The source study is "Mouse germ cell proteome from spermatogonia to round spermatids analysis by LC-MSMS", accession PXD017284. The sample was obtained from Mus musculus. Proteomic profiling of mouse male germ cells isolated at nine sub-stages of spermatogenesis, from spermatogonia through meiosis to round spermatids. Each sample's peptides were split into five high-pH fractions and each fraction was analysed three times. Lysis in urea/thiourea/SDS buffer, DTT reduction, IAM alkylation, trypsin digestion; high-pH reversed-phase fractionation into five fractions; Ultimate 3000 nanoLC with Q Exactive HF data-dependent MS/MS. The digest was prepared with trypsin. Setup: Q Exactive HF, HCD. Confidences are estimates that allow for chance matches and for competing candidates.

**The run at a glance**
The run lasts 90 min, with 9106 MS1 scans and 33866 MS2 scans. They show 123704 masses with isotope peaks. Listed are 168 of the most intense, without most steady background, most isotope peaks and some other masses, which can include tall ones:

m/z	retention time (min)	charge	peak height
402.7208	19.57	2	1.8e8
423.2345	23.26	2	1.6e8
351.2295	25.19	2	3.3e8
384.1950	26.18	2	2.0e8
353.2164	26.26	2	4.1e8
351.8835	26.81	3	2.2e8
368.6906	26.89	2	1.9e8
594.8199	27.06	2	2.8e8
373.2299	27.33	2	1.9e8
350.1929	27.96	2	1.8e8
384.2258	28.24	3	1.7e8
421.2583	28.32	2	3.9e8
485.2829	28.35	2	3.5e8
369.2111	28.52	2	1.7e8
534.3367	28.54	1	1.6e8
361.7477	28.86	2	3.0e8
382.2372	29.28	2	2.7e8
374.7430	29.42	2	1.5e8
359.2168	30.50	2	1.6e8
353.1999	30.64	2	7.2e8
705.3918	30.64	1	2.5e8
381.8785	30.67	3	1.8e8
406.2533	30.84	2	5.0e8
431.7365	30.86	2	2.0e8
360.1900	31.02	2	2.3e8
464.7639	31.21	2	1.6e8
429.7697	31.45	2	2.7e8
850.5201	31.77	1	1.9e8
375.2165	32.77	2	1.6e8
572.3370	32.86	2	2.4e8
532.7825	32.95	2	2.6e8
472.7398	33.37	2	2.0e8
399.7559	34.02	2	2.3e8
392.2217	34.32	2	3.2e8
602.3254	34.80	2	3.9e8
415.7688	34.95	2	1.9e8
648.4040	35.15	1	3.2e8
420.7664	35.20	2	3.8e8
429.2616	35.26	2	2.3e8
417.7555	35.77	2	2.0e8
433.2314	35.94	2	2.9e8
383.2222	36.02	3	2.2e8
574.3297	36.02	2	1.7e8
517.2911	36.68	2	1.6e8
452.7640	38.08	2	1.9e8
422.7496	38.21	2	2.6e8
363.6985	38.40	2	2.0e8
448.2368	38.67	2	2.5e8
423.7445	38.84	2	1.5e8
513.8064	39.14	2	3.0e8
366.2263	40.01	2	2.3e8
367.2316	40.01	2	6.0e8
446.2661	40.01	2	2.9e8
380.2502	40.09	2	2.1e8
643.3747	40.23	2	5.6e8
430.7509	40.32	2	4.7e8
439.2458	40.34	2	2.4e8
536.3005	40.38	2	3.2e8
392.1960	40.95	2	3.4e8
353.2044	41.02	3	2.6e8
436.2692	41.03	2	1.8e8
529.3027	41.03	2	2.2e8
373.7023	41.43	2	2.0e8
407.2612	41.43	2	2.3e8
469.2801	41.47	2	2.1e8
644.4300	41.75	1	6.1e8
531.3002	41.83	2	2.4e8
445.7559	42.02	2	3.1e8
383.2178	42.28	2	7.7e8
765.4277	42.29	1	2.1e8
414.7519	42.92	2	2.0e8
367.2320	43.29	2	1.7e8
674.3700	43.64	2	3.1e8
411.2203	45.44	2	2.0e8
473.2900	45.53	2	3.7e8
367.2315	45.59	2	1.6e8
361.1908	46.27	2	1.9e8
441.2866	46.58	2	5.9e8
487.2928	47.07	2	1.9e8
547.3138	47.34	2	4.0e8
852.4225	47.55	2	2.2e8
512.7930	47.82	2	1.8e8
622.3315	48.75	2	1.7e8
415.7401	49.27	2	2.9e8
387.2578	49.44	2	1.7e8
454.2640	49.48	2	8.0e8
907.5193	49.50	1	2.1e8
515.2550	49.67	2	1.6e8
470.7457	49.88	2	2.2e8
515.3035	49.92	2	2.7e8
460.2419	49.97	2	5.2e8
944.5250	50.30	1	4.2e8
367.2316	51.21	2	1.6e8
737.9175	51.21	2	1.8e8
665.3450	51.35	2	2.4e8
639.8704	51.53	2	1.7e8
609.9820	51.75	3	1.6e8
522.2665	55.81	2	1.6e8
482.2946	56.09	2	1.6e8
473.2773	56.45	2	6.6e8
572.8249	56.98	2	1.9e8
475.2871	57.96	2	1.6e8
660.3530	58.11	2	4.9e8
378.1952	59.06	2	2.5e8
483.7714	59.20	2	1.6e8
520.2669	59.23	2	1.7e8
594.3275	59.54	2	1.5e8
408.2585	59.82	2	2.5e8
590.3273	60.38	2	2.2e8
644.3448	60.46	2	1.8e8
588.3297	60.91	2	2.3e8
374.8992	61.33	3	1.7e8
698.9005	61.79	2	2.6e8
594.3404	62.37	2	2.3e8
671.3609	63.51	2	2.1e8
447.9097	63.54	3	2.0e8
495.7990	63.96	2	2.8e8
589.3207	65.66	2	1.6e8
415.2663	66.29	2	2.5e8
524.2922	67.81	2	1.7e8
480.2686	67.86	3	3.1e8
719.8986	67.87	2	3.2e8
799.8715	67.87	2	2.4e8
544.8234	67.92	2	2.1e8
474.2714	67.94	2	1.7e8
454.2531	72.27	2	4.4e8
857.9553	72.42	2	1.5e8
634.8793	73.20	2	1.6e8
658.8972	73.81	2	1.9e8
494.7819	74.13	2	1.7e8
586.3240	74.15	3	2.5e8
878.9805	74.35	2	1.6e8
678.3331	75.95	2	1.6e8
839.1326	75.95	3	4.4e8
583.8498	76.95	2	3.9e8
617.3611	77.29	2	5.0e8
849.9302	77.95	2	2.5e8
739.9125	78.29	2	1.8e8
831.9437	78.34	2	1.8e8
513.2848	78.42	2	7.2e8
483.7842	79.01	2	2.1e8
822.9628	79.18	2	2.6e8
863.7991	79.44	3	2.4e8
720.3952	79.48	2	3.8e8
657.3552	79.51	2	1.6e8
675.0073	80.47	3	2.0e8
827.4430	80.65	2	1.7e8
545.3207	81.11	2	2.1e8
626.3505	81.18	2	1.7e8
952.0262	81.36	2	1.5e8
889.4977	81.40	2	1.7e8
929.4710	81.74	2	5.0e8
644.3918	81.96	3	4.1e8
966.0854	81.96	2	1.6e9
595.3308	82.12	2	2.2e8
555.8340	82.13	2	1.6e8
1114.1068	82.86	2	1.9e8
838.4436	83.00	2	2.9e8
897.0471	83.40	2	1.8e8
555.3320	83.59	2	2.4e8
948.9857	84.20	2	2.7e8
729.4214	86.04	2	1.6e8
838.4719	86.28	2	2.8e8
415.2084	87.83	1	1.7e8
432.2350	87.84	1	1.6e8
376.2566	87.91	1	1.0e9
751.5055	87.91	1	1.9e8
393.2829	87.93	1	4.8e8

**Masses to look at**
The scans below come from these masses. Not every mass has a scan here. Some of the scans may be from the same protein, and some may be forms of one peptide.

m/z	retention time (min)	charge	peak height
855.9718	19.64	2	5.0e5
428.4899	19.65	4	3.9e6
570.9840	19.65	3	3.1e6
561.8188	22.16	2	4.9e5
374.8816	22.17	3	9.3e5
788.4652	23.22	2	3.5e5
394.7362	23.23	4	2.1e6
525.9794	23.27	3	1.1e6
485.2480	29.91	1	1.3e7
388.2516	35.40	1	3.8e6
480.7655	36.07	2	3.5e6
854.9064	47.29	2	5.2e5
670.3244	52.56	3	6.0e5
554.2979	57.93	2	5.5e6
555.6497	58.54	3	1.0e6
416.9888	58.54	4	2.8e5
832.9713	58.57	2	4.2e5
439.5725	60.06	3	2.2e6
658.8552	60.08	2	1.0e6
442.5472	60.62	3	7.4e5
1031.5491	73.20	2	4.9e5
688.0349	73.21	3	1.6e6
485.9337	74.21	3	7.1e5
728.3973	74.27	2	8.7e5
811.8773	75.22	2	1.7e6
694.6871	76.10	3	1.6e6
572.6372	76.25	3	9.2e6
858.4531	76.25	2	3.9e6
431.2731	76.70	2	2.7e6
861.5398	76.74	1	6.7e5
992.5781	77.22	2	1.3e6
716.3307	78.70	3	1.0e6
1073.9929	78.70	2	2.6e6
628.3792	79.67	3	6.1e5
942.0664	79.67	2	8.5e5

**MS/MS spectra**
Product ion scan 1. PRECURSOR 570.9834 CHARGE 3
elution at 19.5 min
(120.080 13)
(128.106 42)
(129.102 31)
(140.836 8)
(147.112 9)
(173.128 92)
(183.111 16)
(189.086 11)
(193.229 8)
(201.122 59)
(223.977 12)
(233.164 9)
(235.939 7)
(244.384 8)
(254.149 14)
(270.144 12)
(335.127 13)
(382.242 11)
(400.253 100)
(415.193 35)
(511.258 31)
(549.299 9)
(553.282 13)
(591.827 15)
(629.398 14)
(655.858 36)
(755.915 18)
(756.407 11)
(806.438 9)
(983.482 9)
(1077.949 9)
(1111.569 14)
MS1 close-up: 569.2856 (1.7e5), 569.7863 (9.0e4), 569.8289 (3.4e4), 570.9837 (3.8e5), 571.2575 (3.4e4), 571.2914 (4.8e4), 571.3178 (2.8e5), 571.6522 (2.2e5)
Peak identities: y1 +K 147.11 | y4 +PGV 400.25 | y6 +TK 629.40 | y11(2+) 591.83 | y12(2+) +Q 655.86 | y14(2+) +SL 755.92 | y15(2+) +T 806.44 | b2 +VT 201.12 | y1-H2O 129.10 | y4-H2O 382.24 | b2-H2O 183.11 | b3-H2O 270.14 | a2 173.13 | int TS 189.09 | int PGV 254.15
Candidates:
#1 VTSLQGRPQDTKPGVK (90%)

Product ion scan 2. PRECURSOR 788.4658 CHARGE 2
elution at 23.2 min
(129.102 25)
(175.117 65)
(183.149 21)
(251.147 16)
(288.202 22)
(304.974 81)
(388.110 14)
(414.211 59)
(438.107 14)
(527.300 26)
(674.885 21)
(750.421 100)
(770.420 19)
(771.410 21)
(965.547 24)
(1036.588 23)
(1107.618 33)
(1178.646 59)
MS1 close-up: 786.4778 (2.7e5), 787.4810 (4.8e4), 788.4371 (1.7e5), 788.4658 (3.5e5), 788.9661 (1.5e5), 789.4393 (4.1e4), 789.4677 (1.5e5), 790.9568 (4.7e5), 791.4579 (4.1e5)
Peak identities: y1 +R 175.12 | y2 +I 288.20 | y6 750.42 | y8 +SK 965.55 | y9 +A 1036.59 | y10 +A 1107.62 | y11 +A 1178.65 | y13(2+) +AV 674.89
Candidates:
#1 KVAVAAASKPHVEIR (99%)

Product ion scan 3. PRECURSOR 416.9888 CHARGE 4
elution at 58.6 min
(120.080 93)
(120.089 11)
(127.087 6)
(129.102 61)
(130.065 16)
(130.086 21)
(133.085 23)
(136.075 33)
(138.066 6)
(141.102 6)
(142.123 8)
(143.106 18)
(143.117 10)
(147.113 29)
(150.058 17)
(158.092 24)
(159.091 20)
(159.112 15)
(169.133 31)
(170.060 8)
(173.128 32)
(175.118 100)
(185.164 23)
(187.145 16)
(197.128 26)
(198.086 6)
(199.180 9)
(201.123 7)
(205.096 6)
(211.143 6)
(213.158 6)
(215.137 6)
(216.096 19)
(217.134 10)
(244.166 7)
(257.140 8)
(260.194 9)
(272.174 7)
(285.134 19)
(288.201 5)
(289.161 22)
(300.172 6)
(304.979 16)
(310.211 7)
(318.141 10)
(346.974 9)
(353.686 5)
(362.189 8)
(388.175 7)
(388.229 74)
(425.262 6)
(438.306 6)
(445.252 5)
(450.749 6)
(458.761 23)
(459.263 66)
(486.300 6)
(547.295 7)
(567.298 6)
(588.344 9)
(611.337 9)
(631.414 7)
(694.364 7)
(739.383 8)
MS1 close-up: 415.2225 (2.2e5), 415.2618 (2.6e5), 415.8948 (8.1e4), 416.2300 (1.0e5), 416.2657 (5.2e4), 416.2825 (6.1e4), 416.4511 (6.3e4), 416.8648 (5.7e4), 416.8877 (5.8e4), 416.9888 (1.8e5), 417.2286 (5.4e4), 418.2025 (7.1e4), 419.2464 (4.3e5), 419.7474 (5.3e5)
Peak identities: y1 +R 175.12 | y2 +N 289.16 | y3 +V 388.23 | y5 +SI 588.34 | b6(2+) 362.19 | y1-NH3 158.09
Candidates:
#1 KIDQHTLLQSIVNR (90%)

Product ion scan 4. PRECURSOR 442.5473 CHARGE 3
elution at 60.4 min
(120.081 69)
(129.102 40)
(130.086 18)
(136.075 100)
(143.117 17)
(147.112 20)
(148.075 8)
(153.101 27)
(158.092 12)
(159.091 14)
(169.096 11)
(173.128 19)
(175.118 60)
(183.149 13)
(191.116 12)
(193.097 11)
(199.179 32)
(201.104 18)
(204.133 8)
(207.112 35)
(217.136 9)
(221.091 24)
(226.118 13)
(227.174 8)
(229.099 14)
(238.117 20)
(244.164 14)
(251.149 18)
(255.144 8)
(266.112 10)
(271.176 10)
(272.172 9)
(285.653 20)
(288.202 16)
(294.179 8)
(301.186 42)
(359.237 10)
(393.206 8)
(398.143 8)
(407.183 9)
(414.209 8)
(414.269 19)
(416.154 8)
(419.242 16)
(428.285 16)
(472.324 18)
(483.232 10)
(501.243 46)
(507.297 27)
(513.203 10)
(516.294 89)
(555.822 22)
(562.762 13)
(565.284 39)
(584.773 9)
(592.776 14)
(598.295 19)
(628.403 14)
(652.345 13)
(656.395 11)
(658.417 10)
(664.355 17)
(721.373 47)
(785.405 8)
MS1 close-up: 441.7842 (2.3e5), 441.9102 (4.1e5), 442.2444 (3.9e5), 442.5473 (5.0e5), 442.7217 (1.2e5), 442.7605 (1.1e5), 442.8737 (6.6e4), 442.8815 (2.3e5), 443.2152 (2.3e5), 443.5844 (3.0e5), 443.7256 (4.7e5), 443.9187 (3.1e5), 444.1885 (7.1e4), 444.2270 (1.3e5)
Peak identities: none
Candidates: unidentified

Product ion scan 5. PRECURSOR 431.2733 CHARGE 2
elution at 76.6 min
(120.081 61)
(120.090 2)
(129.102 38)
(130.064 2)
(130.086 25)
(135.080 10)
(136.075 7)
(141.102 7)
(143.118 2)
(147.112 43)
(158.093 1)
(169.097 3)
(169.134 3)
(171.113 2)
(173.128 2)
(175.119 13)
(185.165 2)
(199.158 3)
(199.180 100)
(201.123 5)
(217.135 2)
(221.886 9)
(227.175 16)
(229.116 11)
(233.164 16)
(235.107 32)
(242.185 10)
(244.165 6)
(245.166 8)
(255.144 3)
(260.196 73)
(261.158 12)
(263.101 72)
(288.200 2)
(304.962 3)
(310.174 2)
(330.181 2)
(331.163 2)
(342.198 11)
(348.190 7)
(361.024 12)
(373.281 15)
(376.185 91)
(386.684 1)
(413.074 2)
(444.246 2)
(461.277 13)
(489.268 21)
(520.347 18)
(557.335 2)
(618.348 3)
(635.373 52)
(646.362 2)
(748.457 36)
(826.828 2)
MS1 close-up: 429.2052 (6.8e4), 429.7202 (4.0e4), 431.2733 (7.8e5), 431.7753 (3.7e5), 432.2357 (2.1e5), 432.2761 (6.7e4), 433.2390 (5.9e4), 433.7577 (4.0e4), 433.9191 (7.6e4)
Peak identities: y1 +K 147.11 | y2 +L 260.20 | y3 +I 373.28 | y4 +F 520.35 | y5 +D 635.37 | y6 +L 748.46 | b2 +LL 227.18 | b3 +D 342.20 | b4 +F 489.27 | y1-H2O 129.10 | y1-NH3 130.09 | y2-H2O 242.19 | y5-NH3 618.35 | a2 199.18 | a4 461.28 | int LD-CO 201.12 | int LD 229.12 | int FI-CO 233.16 | int DF-CO 235.11 | int FI 261.16 | int DF 263.10 | int LDF 376.19 | Imm-F 120.08
Candidates:
#1 LLDFILK (85%)
#2 IIDFIIK (10%)
I/L variants: identical fragment masses.

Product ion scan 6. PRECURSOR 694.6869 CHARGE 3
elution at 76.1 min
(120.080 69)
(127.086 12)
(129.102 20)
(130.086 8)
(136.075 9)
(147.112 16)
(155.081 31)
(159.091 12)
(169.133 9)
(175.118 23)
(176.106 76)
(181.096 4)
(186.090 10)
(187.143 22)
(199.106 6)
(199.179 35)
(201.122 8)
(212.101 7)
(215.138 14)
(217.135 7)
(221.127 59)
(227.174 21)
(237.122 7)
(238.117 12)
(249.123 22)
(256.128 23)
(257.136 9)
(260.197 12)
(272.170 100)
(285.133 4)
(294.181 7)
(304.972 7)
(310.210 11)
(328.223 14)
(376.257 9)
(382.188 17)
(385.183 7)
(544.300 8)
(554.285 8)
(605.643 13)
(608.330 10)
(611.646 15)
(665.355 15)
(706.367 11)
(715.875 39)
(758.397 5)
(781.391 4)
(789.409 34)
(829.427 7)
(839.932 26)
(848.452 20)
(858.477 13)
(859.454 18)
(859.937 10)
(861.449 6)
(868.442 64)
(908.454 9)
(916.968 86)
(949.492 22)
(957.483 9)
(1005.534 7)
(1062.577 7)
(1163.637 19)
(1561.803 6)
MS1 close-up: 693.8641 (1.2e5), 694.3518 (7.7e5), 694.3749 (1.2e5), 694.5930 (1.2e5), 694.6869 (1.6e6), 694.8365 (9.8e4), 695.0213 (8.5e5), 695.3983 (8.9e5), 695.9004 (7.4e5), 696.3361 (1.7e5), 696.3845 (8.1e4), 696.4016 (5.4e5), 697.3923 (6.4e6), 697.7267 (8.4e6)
Peak identities: none
Candidates: unknown

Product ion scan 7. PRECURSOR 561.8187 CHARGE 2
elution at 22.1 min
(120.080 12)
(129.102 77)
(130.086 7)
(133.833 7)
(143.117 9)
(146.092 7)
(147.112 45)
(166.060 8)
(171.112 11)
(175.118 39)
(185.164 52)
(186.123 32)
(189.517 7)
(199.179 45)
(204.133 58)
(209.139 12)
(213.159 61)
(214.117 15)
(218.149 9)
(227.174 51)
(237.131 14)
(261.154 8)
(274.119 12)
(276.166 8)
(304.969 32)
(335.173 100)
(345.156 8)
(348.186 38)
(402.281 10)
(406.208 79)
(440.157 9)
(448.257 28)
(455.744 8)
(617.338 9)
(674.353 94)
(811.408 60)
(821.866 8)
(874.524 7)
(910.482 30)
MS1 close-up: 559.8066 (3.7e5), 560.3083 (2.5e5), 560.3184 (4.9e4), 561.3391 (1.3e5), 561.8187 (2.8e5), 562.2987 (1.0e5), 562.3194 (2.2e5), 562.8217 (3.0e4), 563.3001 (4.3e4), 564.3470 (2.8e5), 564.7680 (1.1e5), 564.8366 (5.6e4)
Peak identities: y1 +R 175.12 | y6 617.34 | y7 +G 674.35 | y8 +H 811.41 | y8(2+) 406.21 | y9 +V 910.48 | y9(2+) 455.74 | b2 +VL 213.16 | a2 185.16
Candidates:
#1 VLVHGNAGISR (99%)

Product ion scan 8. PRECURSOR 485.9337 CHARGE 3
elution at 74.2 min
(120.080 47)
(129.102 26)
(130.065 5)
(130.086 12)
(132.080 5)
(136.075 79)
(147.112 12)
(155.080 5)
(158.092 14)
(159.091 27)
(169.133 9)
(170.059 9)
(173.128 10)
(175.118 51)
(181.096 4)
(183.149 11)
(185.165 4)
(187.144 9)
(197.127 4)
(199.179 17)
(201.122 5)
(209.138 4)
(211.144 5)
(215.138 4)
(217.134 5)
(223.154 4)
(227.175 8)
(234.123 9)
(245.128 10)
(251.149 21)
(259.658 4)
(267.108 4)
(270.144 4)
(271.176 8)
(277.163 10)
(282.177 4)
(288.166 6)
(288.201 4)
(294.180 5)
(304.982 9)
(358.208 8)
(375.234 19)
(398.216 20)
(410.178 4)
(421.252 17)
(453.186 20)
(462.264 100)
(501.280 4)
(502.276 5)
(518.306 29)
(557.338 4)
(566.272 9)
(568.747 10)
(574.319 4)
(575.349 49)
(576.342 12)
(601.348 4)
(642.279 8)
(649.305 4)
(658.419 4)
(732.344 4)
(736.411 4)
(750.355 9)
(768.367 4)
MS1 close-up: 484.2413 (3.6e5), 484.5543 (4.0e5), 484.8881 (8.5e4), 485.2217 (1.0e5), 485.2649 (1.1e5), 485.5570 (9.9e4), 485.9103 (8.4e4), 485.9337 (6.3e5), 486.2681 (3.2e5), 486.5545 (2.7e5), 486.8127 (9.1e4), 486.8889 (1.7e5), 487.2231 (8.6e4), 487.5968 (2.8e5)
Peak identities: y1 +R 175.12 | y2 +L 288.20 | y3 +S 375.23 | y4 +S 462.26 | y5 +I 575.35 | b3 +WEH 453.19 | b4 +I 566.27 | b6 +TT 768.37 | y1-NH3 158.09 | y2-NH3 271.18 | y3-NH3 358.21 | y5-H2O 557.34 | b5-H2O 649.31 | b6-H2O 750.36 | Imm-W 159.09
Candidates:
#1 WEHITTLISSLR (99%)

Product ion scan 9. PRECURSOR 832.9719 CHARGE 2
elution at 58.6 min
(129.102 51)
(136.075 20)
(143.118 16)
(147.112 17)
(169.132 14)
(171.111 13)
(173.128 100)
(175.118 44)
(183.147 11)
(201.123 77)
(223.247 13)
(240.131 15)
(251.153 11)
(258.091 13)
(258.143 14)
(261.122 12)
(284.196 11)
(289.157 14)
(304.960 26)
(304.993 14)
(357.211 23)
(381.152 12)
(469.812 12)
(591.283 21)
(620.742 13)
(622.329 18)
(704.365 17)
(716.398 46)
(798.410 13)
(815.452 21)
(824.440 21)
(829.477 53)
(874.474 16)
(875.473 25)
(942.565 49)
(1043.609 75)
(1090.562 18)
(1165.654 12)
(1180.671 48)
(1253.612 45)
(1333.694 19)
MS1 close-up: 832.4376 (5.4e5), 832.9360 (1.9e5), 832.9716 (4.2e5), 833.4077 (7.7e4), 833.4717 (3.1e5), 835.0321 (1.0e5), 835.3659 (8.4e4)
Peak identities: y1 +R 175.12 | y2 +N 289.16 | y6 716.40 | y7 +L 829.48 | y8 +L 942.57 | y9 +T 1043.61 | y10 +H 1180.67 | b3 +KID 357.21 | b5 +QH 622.33 | p-NH3(2+) 824.44
Candidates:
#1 KIDQHTLLQSIVNR (99%)

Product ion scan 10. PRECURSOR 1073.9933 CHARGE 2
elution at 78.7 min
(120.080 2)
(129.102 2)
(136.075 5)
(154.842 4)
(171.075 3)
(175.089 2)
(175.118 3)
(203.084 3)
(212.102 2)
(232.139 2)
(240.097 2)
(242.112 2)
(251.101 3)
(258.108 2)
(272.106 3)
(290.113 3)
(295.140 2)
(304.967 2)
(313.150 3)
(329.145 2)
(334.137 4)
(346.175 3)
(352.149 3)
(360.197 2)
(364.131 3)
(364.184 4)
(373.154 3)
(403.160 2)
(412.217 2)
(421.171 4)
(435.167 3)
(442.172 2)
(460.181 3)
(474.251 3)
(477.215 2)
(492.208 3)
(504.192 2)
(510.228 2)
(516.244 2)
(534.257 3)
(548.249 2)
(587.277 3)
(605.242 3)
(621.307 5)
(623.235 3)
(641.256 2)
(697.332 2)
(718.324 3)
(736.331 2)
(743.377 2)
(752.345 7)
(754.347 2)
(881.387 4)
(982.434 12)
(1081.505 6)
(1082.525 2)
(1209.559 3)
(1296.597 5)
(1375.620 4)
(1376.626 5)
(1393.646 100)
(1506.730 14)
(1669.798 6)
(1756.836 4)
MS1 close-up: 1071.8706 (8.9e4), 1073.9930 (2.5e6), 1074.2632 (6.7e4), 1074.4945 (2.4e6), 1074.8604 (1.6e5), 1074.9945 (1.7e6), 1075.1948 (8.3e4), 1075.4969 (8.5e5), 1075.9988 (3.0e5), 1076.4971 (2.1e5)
Peak identities: y1 +R 175.12 | y2 +G 232.14 | y3 +Q 360.20 | y5 +FN 621.31 | y6 +M 752.35 | y7 +E 881.39 | y8 +T 982.43 | y9 +V 1081.51 | y10 +Q 1209.56 | y11 +S 1296.60 | y12 +P 1393.65 | y12(2+) 697.33 | y13 +L 1506.73 | y14 +Y 1669.80 | y15 +S 1756.84 | b2 +MA 203.08 | b3 +S 290.11 | b6 +TSY 641.26 | b7 +L 754.35 | y12-H2O 1375.62 | y12-NH3 1376.63 | b3-H2O 272.11 | b4-H2O 373.15 | b5-H2O 460.18 | b7-H2O 736.33 | a2 175.09 | int SY 251.10 | int PSQ-H2O 295.14 | int PSQ 313.15 | int TSY-H2O 334.14 | int SYL-H2O 346.18 | int TSY 352.15 | int SYL 364.18 | int PSQV 412.22 | Imm-F 120.08 | Imm-Y 136.08
Candidates:
#1 MASTSYLPSQVTEMFNQGR (99%)

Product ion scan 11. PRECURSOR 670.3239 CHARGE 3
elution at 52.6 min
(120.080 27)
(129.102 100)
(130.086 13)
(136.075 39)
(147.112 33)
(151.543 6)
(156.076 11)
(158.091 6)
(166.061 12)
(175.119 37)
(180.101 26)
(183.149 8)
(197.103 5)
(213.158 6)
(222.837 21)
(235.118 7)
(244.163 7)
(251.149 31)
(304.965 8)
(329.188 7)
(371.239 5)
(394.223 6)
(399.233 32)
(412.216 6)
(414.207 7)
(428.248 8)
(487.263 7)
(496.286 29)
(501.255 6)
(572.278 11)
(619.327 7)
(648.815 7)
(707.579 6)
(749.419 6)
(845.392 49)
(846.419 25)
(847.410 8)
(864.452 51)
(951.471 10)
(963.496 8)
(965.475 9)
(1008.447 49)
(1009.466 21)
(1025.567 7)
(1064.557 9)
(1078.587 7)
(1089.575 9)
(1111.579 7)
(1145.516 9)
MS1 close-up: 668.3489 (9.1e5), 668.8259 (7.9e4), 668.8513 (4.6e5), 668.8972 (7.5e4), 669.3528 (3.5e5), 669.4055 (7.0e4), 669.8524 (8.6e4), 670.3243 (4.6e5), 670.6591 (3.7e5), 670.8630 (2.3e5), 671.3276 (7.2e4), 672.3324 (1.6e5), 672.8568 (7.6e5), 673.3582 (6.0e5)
Peak identities: y1 +R 175.12 | y4 +YSF 572.28 | y6 +C[+57.0215]L 845.39 | y7 +Y 1008.45 | y8 +H 1145.52 | b3 +RLE 399.23 | b4 +P 496.29 | b8 864.45 | b9(2+) +H 501.26 | y1-NH3 158.09 | a3 371.24 | Imm-F 120.08 | Imm-Y 136.08
Candidates:
#1 RLEPPPSSHYC[+57.0215]LYSFR (90%)

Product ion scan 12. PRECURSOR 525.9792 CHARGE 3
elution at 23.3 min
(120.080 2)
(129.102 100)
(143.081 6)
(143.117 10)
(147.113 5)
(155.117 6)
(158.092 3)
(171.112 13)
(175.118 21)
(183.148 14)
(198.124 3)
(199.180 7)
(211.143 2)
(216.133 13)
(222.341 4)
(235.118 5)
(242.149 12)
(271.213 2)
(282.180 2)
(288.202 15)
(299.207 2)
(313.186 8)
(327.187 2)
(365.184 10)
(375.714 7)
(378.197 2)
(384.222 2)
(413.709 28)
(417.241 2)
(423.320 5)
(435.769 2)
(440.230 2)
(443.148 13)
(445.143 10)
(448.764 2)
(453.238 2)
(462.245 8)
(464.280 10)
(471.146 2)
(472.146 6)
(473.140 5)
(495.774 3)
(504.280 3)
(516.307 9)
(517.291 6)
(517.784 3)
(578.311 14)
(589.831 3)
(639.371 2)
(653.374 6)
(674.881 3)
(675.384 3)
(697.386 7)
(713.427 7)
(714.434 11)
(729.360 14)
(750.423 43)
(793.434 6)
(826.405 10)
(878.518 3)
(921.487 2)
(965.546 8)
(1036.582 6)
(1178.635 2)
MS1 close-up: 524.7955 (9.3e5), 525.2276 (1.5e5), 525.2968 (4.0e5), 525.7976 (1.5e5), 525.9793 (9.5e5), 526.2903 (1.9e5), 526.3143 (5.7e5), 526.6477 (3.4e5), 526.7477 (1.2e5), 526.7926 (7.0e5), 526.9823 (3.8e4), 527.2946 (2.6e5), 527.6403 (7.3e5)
The same neutral mass as scan 2, in a different charge state and at about the same time. The peaks in common include scan 2's y1, y2, y6, y8, y9, y11 and y13(2+).
Peak identities: y1 +R 175.12 | y2 +I 288.20 | y3 +E 417.24 | y4 +V 516.31 | y5 +H 653.37 | y5(2+) 327.19 | y6 +P 750.42 | y6(2+) 375.71 | y7 +K 878.52 | y8 +S 965.55 | y9 +A 1036.58 | y11 +AA 1178.64 | y11(2+) 589.83 | y12(2+) +V 639.37 | y13(2+) +A 674.88 | b3 +KVA 299.21 | y1-NH3 158.09 | b2-NH3 211.14 | b3-NH3 282.18 | a3 271.21 | int AVA 242.15 | int SKP 313.19 | int ASKP 384.22 | y13(2+) 13C 675.38
Candidates:
#1 KVAVAAASKPHVEIR (99%)

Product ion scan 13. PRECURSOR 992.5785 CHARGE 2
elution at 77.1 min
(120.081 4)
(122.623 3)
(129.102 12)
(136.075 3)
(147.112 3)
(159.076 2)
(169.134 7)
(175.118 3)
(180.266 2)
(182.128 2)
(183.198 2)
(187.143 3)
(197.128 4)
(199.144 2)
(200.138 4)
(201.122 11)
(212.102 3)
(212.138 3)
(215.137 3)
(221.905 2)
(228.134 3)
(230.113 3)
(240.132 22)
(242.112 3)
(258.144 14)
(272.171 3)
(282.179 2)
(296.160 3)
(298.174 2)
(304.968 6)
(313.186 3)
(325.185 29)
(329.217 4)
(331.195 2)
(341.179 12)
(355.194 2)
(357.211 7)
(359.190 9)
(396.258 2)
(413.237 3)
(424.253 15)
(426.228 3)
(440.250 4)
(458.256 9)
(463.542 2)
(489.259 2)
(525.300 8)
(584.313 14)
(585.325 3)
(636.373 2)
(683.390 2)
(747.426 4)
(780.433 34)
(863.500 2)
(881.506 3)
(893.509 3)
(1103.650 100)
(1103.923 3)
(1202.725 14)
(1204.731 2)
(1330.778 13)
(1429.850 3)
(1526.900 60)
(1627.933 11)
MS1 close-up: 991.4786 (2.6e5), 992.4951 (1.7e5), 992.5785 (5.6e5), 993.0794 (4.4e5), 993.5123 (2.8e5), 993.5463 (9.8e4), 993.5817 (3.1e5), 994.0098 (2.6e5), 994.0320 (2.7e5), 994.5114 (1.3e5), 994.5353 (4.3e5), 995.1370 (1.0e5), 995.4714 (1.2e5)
Peak identities: y1 +R 175.12 | y2 +P 272.17 | y5 +PSQ 584.31 | y6 +V 683.39 | y7 +P 780.43 | y8 +L 893.51 | y10 +PL 1103.65 | y11 +V 1202.73 | y12 +Q 1330.78 | y13 +V 1429.85 | y14 +P 1526.90 | y15 +T 1627.93 | b2 +GT 159.08 | b3 +V 258.14 | b4 +V 357.21 | b5 +T 458.26 | b9 881.51 | b12 +PLL 1204.73 | b3-H2O 240.13 | b5-H2O 440.25 | b7-H2O 636.37 | b9-H2O 863.50 | a4 329.22 | int PV-CO 169.13 | int PV 197.13 | int VV 199.14 | int VQ-CO 200.14 | int TV 201.12 | int VQ 228.13 | int VTP 298.17 | int PVQ 325.19 | int PVQV 424.25
Candidates:
#1 GTVVTPVQVPLLPVPSQPR (99%)

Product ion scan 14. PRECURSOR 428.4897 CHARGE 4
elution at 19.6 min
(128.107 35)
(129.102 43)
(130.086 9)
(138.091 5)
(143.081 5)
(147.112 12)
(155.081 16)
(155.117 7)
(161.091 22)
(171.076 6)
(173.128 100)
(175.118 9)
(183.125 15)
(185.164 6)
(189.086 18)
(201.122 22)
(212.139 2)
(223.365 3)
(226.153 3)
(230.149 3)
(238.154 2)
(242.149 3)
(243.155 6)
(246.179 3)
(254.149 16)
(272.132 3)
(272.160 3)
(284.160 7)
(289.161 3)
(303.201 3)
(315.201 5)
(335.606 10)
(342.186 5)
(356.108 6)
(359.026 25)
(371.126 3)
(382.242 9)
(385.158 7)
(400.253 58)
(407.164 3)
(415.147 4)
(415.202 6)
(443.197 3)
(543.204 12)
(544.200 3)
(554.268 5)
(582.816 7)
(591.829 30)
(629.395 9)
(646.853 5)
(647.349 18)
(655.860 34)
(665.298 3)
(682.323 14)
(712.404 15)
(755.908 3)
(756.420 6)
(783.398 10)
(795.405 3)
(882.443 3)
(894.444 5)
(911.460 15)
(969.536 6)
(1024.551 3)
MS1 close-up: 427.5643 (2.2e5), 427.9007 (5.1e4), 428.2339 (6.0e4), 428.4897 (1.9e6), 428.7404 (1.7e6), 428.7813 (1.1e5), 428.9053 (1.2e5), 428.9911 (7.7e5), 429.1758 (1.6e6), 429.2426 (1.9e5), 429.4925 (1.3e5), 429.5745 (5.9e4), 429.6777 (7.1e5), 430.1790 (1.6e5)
Same neutral mass as scan 1, in a different charge state and at about the same time. The peaks in common include that scan's b2, y1, y4, y6, y11(2+), y12(2+) and y14(2+).
Peak identities: y1 +K 147.11 | y2 +V 246.18 | y3 +G 303.20 | y4 +P 400.25 | y6 +TK 629.40 | y6(2+) 315.20 | y9 +PQD 969.54 | y11(2+) +GR 591.83 | y12(2+) +Q 655.86 | y13(2+) +L 712.40 | y14(2+) +S 755.91 | b2 +VT 201.12 | y1-H2O 129.10 | y1-NH3 130.09 | y4-H2O 382.24 | y12-H2O(2+) 646.85 | b12-H2O(2+) 647.35 | a2 173.13 | int PG 155.08 | int TS-CO 161.09 | int TS-H2O 171.08 | int TS 189.09 | int TK-H2O 212.14 | int KP 226.15 | int TK 230.15 | int LQ 242.15 | int PGV 254.15 | int QGR 342.19
Candidates:
#1 VTSLQGRPQDTKPGVK (99%)

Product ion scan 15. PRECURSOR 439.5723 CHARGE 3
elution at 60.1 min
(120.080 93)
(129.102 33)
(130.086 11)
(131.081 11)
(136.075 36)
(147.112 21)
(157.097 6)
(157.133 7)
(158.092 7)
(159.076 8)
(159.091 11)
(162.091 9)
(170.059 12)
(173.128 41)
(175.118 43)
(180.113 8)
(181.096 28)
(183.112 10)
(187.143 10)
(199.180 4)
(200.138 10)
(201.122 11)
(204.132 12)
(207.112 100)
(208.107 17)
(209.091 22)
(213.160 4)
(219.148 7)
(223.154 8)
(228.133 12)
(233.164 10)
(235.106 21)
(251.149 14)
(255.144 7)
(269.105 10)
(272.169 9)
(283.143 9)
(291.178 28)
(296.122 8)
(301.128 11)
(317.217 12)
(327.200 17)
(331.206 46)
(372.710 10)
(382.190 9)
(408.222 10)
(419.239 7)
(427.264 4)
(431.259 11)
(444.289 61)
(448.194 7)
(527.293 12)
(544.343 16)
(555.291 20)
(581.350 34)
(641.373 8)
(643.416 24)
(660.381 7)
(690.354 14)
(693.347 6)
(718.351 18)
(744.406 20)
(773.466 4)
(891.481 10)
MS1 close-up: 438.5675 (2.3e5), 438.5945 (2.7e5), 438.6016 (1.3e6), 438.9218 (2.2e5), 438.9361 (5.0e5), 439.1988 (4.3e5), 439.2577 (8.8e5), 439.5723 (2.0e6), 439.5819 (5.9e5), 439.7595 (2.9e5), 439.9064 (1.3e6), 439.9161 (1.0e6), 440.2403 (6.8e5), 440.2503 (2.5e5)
Peak identities: y1 +R 175.12 | y3 +GV 331.21 | y4 +L 444.29 | y5 +H 581.35 | y5(2+) 291.18 | y6 +Y 744.41 | y6(2+) 372.71 | y7 +F 891.48 | y1-NH3 158.09 | y4-NH3 427.26 | b2-H2O 208.11 | b2-NH3 209.09 | b3-NH3 296.12 | b4-H2O 408.22 | b5-H2O 555.29 | b6-H2O 718.35 | int GV-CO 129.10 | int GV 157.10 | int SL-CO 173.13 | int SL-H2O 183.11 | int SL 201.12 | int HL-CO 223.15 | int HL 251.15 | int YH 301.13 | int FYH 448.19 | Imm-F 120.08 | Imm-Y 136.08
Candidates:
#1 QPSLFYHLGVR (99%)

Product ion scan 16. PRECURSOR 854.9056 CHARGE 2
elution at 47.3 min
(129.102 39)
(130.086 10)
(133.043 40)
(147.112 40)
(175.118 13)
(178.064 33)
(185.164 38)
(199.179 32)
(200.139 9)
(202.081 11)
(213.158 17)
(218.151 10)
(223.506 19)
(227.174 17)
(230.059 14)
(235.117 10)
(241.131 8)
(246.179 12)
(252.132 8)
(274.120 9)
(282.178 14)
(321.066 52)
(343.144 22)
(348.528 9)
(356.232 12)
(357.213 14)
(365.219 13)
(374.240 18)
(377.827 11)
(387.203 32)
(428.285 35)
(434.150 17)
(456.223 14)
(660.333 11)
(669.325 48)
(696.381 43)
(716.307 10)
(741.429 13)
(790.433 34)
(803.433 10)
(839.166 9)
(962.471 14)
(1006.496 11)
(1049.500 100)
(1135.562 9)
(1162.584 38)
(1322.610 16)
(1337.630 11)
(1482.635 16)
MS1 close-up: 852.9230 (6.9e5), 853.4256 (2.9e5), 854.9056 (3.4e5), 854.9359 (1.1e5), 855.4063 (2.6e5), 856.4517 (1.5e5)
Peak identities: y1 +K 147.11 | y2 +V 246.18 | y3 +Q 374.24 | y8 962.47 | y9 +S 1049.50 | y10 +I 1162.58 | y11 +C[+57.0215] 1322.61 | y12 +C[+57.0215] 1482.64 | b2 +IL 227.17 | b3 +C[+57.0215] 387.20 | y1-H2O 129.10 | y1-NH3 130.09 | y3-NH3 357.21 | a2 199.18 | int LC[+57.0215]C[+57.0215] 434.15 | Imm-C(cam) 133.04
Candidates:
#1 ILC[+57.0215]C[+57.0215]ISC[+57.0215]NSNIQVK (99%)

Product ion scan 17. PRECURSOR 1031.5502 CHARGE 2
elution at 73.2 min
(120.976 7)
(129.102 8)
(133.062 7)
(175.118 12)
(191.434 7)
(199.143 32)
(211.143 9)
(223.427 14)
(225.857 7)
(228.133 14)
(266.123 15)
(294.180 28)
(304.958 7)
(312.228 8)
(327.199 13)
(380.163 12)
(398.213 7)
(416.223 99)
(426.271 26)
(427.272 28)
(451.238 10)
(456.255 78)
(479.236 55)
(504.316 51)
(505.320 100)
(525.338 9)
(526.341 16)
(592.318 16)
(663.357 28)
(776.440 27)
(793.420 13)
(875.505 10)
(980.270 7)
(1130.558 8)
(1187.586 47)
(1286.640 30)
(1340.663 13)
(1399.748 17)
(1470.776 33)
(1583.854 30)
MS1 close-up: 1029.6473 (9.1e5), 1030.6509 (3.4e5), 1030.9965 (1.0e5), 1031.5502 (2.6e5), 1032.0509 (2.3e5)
Peak identities: y1 +R 175.12 | y4 +PSG 416.22 | y12 1130.56 | y13 +G 1187.59 | y14 +V 1286.64 | y15 +L 1399.75 | y16 +A 1470.78 | y17 +I 1583.85 | b3 +AGH 266.12 | b4 +N 380.16 | b5 +V 479.24 | b6 +I 592.32 | b7 +A 663.36 | b8 +L 776.44 | b9 +V 875.51 | y4-H2O 398.21 | a5 451.24 | int NVI 327.20
Candidates:
#1 AGHNVIALVGGSTALLGDPSGR (90%)

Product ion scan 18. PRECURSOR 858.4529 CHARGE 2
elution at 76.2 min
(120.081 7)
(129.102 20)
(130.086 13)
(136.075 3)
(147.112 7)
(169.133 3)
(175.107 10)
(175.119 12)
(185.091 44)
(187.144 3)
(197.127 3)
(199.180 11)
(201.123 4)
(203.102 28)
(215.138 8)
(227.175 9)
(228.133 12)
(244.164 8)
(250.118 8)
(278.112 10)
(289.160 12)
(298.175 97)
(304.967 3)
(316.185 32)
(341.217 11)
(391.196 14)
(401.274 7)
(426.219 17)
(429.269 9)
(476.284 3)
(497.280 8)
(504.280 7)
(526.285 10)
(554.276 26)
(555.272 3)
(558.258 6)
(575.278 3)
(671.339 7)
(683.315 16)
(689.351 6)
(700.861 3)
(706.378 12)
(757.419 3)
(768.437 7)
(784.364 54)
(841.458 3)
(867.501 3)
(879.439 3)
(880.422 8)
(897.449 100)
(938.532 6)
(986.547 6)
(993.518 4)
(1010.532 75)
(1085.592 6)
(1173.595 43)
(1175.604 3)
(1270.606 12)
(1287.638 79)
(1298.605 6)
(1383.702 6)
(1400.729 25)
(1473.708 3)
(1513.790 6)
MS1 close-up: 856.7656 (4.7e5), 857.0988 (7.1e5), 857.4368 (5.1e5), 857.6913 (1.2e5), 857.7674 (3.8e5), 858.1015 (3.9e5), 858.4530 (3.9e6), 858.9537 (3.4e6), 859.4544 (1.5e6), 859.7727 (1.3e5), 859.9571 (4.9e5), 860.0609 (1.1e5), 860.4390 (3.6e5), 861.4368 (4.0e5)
Peak identities: y1 +R 175.12 | y2 +N 289.16 | y3 +H 426.22 | y4 +Q 554.28 | y5 +E 683.32 | y6 +T 784.36 | y7 +L 897.45 | y8 +I 1010.53 | y9 +Y 1173.60 | y10 +N 1287.64 | y11 +L 1400.73 | y11(2+) 700.86 | b2 +TT 203.10 | b3 +L 316.19 | b4 +L 429.27 | b6 +NY 706.38 | y7-H2O 879.44 | y7-NH3 880.42 | y10-NH3 1270.61 | y11-NH3 1383.70 | b2-H2O 185.09 | b3-H2O 298.18 | b5-NH3 526.29 | b6-NH3 689.35 | a2 175.11 | a4 401.27 | int TL-CO 187.14 | int TL-H2O 197.13 | int LL-CO 199.18 | int TL 215.14 | int LL 227.18 | int LN 228.13 | int NY-CO 250.12 | int NY 278.11 | int LLN 341.22 | int LNY 391.20 | int LLNY 504.28 | Imm-Y 136.08
Candidates:
#1 TTLLNYILTEQHNR (99%)

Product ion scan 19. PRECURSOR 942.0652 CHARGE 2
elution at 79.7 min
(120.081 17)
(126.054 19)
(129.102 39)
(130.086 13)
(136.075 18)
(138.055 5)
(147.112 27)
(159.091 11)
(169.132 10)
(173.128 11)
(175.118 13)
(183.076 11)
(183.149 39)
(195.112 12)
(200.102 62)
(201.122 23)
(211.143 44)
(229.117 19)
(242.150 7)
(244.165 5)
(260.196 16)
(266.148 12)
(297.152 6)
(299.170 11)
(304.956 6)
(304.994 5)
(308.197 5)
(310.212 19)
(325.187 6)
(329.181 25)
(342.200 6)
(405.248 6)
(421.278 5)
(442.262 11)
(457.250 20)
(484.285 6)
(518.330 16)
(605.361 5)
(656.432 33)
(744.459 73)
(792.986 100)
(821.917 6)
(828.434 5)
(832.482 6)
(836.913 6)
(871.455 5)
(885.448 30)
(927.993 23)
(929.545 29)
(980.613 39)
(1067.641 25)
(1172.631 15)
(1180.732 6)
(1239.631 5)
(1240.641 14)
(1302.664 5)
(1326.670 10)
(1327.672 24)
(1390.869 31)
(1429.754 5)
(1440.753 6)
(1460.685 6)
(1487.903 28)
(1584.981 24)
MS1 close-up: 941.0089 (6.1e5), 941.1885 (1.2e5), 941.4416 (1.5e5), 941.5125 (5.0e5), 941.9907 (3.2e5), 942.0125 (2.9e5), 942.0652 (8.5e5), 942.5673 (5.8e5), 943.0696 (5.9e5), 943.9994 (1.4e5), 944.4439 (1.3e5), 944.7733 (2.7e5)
Peak identities: y1 +K 147.11 | y2 +L 260.20 | y6 656.43 | y9 +PQV 980.61 | y10 +S 1067.64 | y11 +L 1180.73 | y13 +PL 1390.87 | y14 +P 1487.90 | y14(2+) 744.46 | y15(2+) +P 792.99 | b2 +AQ 200.10 | b3 +V 299.17 | y1-H2O 129.10 | y1-NH3 130.09 | b2-NH3 183.08 | int LS-CO 173.13 | int PL-CO 183.15 | int PP 195.11 | int LS 201.12 | int PL 211.14 | int PPL 308.20 | int QVP 325.19 | int PPPL 405.25 | int PPLL 421.28 | int PPPLL 518.33 | int PPPLLS 605.36
Candidates:
#1 AQVPPPLLSPQVPVSLLK (99%)

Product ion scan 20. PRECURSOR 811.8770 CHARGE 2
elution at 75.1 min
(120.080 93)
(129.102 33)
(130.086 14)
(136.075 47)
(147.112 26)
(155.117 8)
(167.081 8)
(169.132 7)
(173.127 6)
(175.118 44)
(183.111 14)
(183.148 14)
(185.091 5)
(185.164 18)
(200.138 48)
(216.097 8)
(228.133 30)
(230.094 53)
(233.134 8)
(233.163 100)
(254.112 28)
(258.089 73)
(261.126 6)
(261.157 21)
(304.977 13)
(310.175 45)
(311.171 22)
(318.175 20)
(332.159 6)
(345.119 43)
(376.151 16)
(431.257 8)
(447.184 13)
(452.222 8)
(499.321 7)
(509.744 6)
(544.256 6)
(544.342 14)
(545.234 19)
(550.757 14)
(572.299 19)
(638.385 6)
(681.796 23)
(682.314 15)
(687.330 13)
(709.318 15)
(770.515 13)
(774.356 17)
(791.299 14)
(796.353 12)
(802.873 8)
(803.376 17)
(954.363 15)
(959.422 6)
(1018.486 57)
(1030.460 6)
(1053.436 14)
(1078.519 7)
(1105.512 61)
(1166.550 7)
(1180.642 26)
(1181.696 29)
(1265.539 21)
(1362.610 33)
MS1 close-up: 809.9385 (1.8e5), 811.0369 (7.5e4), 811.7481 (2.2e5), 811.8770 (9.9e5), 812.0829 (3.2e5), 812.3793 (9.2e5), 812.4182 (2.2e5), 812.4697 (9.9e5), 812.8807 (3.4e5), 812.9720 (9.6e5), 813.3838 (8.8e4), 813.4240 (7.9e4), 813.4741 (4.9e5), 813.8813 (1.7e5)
Peak identities: y1 +K 147.11 | y2 +Y 310.18 | y4 +YV 572.30 | y5 +D 687.33 | y6 +S 774.36 | y8 +PF 1018.49 | y8(2+) 509.74 | y9 +S 1105.51 | y10 +C[+57.0215] 1265.54 | y11 +P 1362.61 | y11(2+) 681.80 | b2 +FI 261.16 | y1-H2O 129.10 | y1-NH3 130.09 | y9-H2O(2+) 544.26 | a2 233.16 | p-H2O(2+) 802.87 | int SP-H2O 167.08 | int SP 185.09 | int PC[+57.0215]-CO 230.09 | int PC[+57.0215] 258.09 | int SPF 332.16 | int PC[+57.0215]S 345.12 | int PFSD 447.18 | int PFSDYV 709.32 | Imm-F 120.08 | Imm-Y 136.08
Candidates:
#1 FIPC[+57.0215]SPFSDYVYK (99%)

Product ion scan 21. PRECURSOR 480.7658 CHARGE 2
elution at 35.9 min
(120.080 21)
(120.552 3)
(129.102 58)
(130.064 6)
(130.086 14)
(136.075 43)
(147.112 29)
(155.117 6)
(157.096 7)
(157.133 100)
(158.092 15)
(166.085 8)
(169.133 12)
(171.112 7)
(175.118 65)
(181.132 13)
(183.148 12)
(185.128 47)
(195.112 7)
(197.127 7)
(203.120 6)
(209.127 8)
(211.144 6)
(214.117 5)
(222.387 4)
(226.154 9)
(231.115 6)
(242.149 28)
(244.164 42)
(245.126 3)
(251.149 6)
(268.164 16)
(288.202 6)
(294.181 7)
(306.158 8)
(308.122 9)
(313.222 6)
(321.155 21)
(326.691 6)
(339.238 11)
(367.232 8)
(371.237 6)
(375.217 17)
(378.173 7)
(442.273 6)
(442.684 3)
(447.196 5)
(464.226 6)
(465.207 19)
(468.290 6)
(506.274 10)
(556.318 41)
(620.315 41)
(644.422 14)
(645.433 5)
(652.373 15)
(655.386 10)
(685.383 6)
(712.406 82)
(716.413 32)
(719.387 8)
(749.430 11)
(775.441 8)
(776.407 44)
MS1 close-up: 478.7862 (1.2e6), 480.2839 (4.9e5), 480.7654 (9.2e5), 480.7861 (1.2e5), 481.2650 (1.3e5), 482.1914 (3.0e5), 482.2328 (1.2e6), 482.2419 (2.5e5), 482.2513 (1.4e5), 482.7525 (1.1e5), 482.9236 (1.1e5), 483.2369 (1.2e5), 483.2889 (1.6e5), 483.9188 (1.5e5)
Peak identities: y1 +R 175.12 | y2 +L 288.20 | y4 +AM[+15.9949] 506.27 | y5 +N 620.32 | y6 +V 719.39 | y7 +G 776.41 | b2 +AL 185.13 | b3 +G 242.15 | y1-NH3 158.09 | y3-CH4SO 371.24 | y4-CH4SO 442.27 | y4-NH3(2+) 245.13 | y5-CH4SO 556.32 | y6-CH4SO 655.39 | y7-CH4SO 712.41 | a2 157.13
Candidates:
#1 ALGVNAM[+15.9949]LR (99%)

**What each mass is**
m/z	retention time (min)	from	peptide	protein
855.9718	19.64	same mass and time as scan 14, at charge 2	VTSLQGRPQDTKPGVK	Rbm33
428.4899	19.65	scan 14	VTSLQGRPQDTKPGVK	Rbm33
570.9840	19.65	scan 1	VTSLQGRPQDTKPGVK	Rbm33
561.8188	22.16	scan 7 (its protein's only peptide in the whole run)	VLVHGNAGISR	Styx (rests on one peptide)
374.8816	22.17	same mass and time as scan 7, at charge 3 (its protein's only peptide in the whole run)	VLVHGNAGISR	Styx (rests on one peptide)
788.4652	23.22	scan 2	KVAVAAASKPHVEIR	Crabp1
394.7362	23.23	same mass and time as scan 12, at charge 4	KVAVAAASKPHVEIR	Crabp1
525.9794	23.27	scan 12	KVAVAAASKPHVEIR	Crabp1
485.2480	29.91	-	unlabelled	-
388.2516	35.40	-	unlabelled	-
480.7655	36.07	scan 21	ALGVNAM[+15.9949]LR	Crabp1
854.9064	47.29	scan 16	ILC[+57.0215]C[+57.0215]ISC[+57.0215]NSNIQVK	Nup205
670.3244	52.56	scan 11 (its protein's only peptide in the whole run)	RLEPPPSSHYC[+57.0215]LYSFR	Protein Njmu-R1 (Q9CYI0) (rests on one peptide)
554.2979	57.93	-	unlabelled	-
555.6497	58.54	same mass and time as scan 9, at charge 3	KIDQHTLLQSIVNR	Tnrc6a
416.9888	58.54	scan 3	KIDQHTLLQSIVNR	Tnrc6a
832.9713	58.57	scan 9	KIDQHTLLQSIVNR	Tnrc6a
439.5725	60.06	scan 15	QPSLFYHLGVR	Map3k5 (or a close relative)
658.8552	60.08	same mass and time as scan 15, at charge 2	QPSLFYHLGVR	Map3k5 (or a close relative)
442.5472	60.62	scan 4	unlabelled	-
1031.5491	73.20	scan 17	AGHNVIALVGGSTALLGDPSGR	Yars2
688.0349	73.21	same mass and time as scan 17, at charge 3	AGHNVIALVGGSTALLGDPSGR	Yars2
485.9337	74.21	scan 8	WEHITTLISSLR	Map3k5
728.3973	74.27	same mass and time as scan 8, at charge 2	WEHITTLISSLR	Map3k5
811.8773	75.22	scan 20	FIPC[+57.0215]SPFSDYVYK	Dpysl3
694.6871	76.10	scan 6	unlabelled	-
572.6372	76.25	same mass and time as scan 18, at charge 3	TTLLNYILTEQHNR	Zng1
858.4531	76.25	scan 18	TTLLNYILTEQHNR	Zng1
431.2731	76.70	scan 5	LLDFILK	Nup205
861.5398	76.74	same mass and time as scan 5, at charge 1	LLDFILK	Nup205
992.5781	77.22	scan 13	GTVVTPVQVPLLPVPSQPR	Rbm33
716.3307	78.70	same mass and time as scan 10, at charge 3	MASTSYLPSQVTEMFNQGR	Wipi2
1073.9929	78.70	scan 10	MASTSYLPSQVTEMFNQGR	Wipi2
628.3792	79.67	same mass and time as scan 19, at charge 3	AQVPPPLLSPQVPVSLLK	Tnrc6a
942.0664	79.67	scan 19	AQVPPPLLSPQVPVSLLK	Tnrc6a

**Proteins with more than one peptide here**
- Scans 1, 13 and 14: 2 peptides of RNA-binding protein 33 (Rbm33, Q9CXK9). These scans cover residues 443-461 and 1008-1023 of its 1231 residues.
- Scans 2, 12 and 21: 2 peptides of Cellular retinoic acid-binding protein 1 (Crabp1, P62965). These scans cover residues 22-45 of its 137 residues.
- Scans 3, 9 and 19: 2 peptides of Trinucleotide repeat-containing gene 6A protein (Tnrc6a, Q3UHK8). These scans cover residues 682-695 and 1300-1317 of its 1896 residues.
- Scans 5 and 16: 2 peptides of MKIAA0225 protein (Nup205, Q6ZQG1). These scans cover residues 978-991 and 1462-1468 of its 2067 residues.
- Scans 8 and 15: 2 peptides of Mitogen-activated protein kinase kinase kinase 5 (Map3k5, O35099). These scans cover residues 169-179 and 1091-1102 of its 1380 residues. 1 of the peptides could also come from a close relative.